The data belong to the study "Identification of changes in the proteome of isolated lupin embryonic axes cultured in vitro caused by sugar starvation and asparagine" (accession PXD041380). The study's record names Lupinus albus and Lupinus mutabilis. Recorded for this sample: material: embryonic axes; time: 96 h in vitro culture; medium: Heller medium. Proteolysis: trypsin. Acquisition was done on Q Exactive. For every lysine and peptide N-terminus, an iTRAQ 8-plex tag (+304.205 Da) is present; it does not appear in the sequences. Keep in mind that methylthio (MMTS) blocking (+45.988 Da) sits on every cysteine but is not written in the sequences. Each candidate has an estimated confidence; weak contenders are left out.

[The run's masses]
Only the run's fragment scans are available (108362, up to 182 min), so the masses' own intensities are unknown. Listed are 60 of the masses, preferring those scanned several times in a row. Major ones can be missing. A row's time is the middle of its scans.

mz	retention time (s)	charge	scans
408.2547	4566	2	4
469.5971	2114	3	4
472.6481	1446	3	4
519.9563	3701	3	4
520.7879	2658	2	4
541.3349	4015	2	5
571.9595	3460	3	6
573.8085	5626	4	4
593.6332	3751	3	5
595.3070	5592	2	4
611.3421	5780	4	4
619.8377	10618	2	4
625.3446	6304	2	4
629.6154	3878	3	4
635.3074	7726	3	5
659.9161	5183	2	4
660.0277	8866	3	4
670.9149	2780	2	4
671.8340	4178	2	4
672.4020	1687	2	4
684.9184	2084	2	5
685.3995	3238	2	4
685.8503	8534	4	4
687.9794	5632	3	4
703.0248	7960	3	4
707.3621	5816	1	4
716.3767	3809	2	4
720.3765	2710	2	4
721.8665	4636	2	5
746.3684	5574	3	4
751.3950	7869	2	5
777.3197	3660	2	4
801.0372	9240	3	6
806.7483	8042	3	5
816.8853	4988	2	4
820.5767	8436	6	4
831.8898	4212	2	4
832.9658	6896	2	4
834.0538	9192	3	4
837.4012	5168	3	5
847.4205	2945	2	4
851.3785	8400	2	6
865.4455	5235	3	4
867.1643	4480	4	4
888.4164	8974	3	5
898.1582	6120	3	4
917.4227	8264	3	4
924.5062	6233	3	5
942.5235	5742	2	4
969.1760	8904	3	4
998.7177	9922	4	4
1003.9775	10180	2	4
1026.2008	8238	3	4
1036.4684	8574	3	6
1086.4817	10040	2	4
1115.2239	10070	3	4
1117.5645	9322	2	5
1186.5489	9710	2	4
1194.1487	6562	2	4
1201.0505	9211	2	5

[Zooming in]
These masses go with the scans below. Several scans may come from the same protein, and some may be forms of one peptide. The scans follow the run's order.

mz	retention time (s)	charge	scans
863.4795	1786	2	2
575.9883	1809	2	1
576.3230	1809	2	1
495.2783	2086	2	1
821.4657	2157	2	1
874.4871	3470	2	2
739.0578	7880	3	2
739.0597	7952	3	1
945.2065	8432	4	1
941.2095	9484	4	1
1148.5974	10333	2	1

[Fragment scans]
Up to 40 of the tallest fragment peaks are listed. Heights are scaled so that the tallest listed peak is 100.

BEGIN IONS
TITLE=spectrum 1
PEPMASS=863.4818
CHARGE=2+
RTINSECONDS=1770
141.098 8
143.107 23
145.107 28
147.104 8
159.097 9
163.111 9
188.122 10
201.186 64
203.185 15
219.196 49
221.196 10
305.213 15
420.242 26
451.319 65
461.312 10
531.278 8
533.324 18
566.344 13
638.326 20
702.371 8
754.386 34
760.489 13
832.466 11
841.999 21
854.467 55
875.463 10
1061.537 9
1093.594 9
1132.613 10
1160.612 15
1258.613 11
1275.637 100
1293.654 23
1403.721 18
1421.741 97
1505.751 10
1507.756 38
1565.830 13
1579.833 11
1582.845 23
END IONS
Suggested sequence: RGDNQWVDK (0.99)
Source protein: Elongation factor Tu (Lalb_Chr11g0070051, A0A6A5P9H2, Lupinus albus)
Explained peaks: [(451.319, "y1"), (566.344, "y2"), (1093.594, "y6"), (461.312, "b1"), (875.463, "b5"), (1061.537, "b6"), (531.278, "b6++"), (1160.612, "b7"), (1275.637, "b8"), (638.326, "b8++"), (1258.613, "b8-NH3"), (1132.613, "a7"), (854.467, "prec-H2O++"), (305.213, "cleaved tag")]

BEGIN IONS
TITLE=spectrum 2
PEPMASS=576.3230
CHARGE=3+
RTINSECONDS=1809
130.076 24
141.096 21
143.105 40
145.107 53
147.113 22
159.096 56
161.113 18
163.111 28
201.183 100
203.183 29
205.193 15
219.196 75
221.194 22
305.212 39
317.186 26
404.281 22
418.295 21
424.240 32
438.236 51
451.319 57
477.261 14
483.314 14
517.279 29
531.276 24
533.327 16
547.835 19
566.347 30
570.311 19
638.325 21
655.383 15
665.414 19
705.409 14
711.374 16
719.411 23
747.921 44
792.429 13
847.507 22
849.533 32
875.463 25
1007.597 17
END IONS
Suggested sequence: RGDNQWVDK as its M+1 isotope (0.99)
Source protein: Elongation factor Tu (Lalb_Chr11g0070051, A0A6A5P9H2, Lupinus albus)
Explained peaks: [(451.319, "y1"), (566.347, "y2"), (665.414, "y3"), (317.186, "b3++"), (875.463, "b5"), (438.236, "b5++"), (531.276, "b6++"), (638.325, "b8++"), (570.311, "prec-NH3+++"), (305.212, "cleaved tag")]

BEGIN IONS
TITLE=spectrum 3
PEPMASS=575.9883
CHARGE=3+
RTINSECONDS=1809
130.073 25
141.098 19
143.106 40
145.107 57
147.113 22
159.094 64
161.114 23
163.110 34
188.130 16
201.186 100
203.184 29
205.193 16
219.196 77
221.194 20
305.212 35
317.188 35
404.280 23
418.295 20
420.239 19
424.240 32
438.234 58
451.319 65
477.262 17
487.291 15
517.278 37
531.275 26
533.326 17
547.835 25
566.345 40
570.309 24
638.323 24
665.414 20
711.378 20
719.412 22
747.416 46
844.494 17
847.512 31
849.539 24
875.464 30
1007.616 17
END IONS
Same neutral mass as scan 1, in a different charge state. The peaks in common include that scan's b5, b6++, b8++, y1 and y2.
Suggested sequence: RGDNQWVDK (0.99)
Source protein: Elongation factor Tu (Lalb_Chr11g0070051, A0A6A5P9H2, Lupinus albus)
Explained peaks: [(451.319, "y1"), (566.345, "y2"), (665.414, "y3"), (317.188, "b3++"), (875.464, "b5"), (438.234, "b5++"), (531.275, "b6++"), (638.323, "b8++"), (570.309, "prec-NH3+++"), (159.094, "imm(W)"), (305.212, "cleaved tag")]

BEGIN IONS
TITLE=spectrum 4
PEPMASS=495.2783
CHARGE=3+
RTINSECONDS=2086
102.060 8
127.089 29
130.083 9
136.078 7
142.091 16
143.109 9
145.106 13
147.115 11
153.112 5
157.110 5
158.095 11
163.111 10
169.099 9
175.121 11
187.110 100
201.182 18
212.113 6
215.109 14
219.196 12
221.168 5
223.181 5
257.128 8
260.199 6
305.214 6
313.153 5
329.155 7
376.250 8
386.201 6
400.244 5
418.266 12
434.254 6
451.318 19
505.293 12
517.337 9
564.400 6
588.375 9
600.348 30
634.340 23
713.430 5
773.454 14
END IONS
Suggested sequence: AEEHLPNTLR (0.99)
Source protein: Glutamate--tRNA ligase, chloroplastic/mitochondrial (Lalb_Chr12g0210191, A0A6A4PPK3, Lupinus albus)
Explained peaks: [(175.121, "y1"), (600.348, "y5"), (713.430, "y6"), (376.250, "b1"), (505.293, "b2"), (634.340, "b3"), (386.201, "b4++"), (157.110, "y1-H2O"), (158.095, "y1-NH3"), (313.153, "int(PNT)"), (305.214, "cleaved tag")]

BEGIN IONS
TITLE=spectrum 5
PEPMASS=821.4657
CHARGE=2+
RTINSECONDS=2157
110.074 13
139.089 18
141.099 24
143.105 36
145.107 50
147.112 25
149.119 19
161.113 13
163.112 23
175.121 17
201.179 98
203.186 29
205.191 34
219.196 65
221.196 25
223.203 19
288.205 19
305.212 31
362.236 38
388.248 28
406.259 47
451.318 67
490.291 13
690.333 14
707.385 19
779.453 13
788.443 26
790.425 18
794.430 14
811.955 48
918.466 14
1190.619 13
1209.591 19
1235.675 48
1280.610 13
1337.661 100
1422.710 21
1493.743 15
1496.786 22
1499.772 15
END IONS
Suggested sequence: none found

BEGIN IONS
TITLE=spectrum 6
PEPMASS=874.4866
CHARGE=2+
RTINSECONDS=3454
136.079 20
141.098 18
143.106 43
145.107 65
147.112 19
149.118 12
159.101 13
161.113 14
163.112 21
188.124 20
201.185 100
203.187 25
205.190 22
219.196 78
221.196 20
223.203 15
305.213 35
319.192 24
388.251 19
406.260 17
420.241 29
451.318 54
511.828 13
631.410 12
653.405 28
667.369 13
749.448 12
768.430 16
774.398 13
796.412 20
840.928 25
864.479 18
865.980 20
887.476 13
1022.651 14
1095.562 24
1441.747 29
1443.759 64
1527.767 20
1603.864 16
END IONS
Suggested sequence: TFNEALDTTK (0.99)
Source protein: Phosphoglycerate kinase (Lalb_Chr25g0284531, A0A6A4MZ63, Lupinus albus)
Explained peaks: [(451.318, "y1"), (653.405, "y3"), (768.430, "y4"), (406.260, "b1"), (667.369, "b3"), (796.412, "b4"), (1095.562, "b7"), (865.980, "prec-NH3++"), (305.213, "cleaved tag")]

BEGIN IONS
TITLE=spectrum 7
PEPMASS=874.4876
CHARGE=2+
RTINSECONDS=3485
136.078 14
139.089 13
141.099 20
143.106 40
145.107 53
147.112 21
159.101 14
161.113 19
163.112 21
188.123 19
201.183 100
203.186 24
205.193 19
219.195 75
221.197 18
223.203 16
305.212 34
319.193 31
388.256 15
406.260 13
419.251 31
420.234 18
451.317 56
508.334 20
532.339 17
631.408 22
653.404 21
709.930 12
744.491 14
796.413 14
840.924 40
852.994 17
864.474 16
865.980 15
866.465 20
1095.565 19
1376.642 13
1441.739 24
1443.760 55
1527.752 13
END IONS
Same precursor as scan 6. Recurring here: scan 6's b1, b4, b7 and y1.
Suggested sequence: TFNEALDTTK (0.90)
Source protein: Phosphoglycerate kinase (Lalb_Chr25g0284531, A0A6A4MZ63, Lupinus albus)
Explained peaks: [(451.317, "y1"), (406.260, "b1"), (796.413, "b4"), (1095.565, "b7"), (865.980, "prec-NH3++"), (305.212, "cleaved tag")]

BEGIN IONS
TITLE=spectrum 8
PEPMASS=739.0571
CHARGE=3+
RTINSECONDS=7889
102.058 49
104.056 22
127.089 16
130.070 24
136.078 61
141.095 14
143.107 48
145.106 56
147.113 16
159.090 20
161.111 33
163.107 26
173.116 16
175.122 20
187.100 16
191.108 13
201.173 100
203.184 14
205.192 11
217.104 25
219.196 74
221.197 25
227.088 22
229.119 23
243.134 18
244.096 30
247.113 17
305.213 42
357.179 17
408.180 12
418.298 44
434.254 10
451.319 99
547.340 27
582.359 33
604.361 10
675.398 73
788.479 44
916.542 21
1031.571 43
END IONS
Suggested sequence: IEQIQDLENDMMK (0.99)
Source protein: Protein MOR1 (Lalb_Chr21g0313661, A0A6A4N753, Lupinus albus)
Explained peaks: [(451.319, "y1"), (582.359, "y2"), (418.298, "b1"), (547.340, "b2"), (675.398, "b3"), (788.479, "b4"), (916.542, "b5"), (1031.571, "b6"), (357.179, "int(IQD)"), (305.213, "cleaved tag")]

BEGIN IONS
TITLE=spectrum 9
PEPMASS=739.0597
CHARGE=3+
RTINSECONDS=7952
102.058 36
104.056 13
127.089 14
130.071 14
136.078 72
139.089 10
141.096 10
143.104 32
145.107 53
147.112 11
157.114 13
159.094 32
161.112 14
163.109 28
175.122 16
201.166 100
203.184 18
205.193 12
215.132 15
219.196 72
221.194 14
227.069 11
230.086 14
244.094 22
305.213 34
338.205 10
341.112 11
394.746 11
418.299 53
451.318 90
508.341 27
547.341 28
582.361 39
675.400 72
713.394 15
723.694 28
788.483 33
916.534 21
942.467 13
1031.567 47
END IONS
Same precursor as scan 8. Shared peaks include that scan's b1, b2, b3, b4, b5, b6, y1 and y2.
Suggested sequence: IEQIQDLENDMMK (0.99)
Source protein: Protein MOR1 (Lalb_Chr21g0313661, A0A6A4N753, Lupinus albus)
Explained peaks: [(451.318, "y1"), (582.361, "y2"), (713.394, "y3"), (942.467, "y5"), (418.299, "b1"), (547.341, "b2"), (675.400, "b3"), (788.483, "b4"), (916.534, "b5"), (1031.567, "b6"), (104.056, "imm(M)"), (305.213, "cleaved tag")]

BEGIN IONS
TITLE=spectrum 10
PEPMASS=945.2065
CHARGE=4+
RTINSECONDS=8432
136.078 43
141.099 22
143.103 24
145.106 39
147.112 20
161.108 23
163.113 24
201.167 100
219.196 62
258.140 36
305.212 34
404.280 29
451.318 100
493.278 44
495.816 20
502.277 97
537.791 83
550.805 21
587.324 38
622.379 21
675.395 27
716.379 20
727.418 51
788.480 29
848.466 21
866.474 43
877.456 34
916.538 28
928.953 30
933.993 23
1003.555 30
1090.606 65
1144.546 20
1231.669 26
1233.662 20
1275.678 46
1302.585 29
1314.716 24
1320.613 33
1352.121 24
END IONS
Suggested sequence: VVCLTHAVAADELKDDEDYEEILDDM[Oxidation]R (0.60) / none of these (0.40)
Source protein: Putative U2 snRNP auxilliary factor, large subunit, splicing factor (Lalb_Chr15g0080491, A0A6A5PC89, Lupinus albus), if the peptide is right
Explained peaks: [(404.280, "b1"), (866.474, "b5"), (1003.555, "b6"), (502.277, "b6++"), (537.791, "b7++"), (587.324, "b8++"), (848.466, "b5-H2O"), (136.078, "imm(Y)"), (305.212, "cleaved tag")]

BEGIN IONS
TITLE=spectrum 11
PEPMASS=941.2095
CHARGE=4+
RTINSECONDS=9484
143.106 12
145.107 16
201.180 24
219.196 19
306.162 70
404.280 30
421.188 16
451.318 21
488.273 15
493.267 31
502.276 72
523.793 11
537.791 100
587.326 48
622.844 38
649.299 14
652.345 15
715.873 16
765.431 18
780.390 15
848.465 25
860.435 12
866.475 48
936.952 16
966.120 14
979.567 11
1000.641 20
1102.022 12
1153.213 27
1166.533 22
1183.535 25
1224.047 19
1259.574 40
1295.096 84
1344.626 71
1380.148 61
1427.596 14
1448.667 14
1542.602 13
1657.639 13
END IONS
Suggested sequence: VVCLTHAVAADELKDDEDYEEILDDMR (0.99)
Source protein: Putative U2 snRNP auxilliary factor, large subunit, splicing factor (Lalb_Chr15g0080491, A0A6A5PC89, Lupinus albus)
Explained peaks: [(306.162, "y2"), (421.188, "y3"), (649.299, "y5"), (1183.535, "y9"), (1427.596, "y11"), (1542.602, "y12"), (1657.639, "y13"), (1102.022, "y15++"), (1166.533, "y16++"), (1224.047, "y17++"), (1259.574, "y18++"), (1295.096, "y19++"), (1344.626, "y20++"), (1380.148, "y21++"), (1448.667, "y22++"), (966.120, "y22+++"), (404.280, "b1"), (652.345, "b3"), (765.431, "b4"), (866.475, "b5"), (502.276, "b6++"), (537.791, "b7++"), (587.326, "b8++"), (622.844, "b9++"), (715.873, "b11++"), (780.390, "b12++"), (860.435, "b18+++"), (848.465, "b5-H2O"), (493.267, "b6-H2O++"), (936.952, "prec-NH3++++")]

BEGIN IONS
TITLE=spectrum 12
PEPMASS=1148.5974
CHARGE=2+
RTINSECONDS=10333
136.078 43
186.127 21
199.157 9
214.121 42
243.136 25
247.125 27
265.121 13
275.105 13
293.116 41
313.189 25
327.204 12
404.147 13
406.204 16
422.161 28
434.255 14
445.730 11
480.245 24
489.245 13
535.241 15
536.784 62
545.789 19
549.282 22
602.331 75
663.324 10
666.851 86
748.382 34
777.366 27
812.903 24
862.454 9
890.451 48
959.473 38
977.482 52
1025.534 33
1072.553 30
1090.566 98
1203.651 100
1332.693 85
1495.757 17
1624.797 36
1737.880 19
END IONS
Suggested sequence: EDNNLSLIEYELVNVVE (0.99)
Source protein: Putative nucleic acid-binding protein (Lalb_Chr16g0382281, A0A6A4PBH7, Lupinus albus)
Explained peaks: [(247.125, "y2"), (434.255, "b1"), (549.282, "b2"), (663.324, "b3"), (777.366, "b4"), (890.451, "b5"), (977.482, "b6"), (1090.566, "b7"), (1203.651, "b8"), (1332.693, "b9"), (1495.757, "b10"), (1624.797, "b11"), (1737.880, "b12"), (959.473, "b6-H2O"), (1072.553, "b7-H2O"), (862.454, "a5"), (313.189, "int(VNV)"), (327.204, "int(LVN)"), (535.241, "int(IEYE)")]

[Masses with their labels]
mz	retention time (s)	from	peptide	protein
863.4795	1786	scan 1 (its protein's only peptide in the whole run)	RGDNQWVDK	Elongation factor Tu (A0A6A5P9H2) (rests on one peptide)
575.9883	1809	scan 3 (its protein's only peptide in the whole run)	RGDNQWVDK	Elongation factor Tu (A0A6A5P9H2) (rests on one peptide)
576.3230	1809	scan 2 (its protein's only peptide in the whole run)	RGDNQWVDK as its M+1 isotope	Elongation factor Tu (A0A6A5P9H2) (rests on one peptide)
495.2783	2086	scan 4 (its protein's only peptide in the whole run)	AEEHLPNTLR	Glutamate--tRNA ligase, chloroplastic/mitochondrial (A0A6A4PPK3) (rests on one peptide)
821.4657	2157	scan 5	no label	-
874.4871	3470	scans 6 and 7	TFNEALDTTK	Phosphoglycerate kinase (A0A6A4MZ63)
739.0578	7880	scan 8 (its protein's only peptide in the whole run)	IEQIQDLENDMMK	Protein MOR1 (A0A6A4N753) (rests on one peptide)
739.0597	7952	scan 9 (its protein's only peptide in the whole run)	IEQIQDLENDMMK	Protein MOR1 (A0A6A4N753) (rests on one peptide)
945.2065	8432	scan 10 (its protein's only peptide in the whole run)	VVCLTHAVAADELKDDEDYEEILDDM[Oxidation]R (uncertain)	Putative U2 snRNP auxilliary factor, large subunit, splicing factor (A0A6A5PC89), if the peptide is right (rests on one peptide)
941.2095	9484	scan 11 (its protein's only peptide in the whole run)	VVCLTHAVAADELKDDEDYEEILDDMR	Putative U2 snRNP auxilliary factor, large subunit, splicing factor (A0A6A5PC89) (rests on one peptide)
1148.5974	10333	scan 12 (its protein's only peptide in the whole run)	EDNNLSLIEYELVNVVE	Putative nucleic acid-binding protein (A0A6A4PBH7) (rests on one peptide)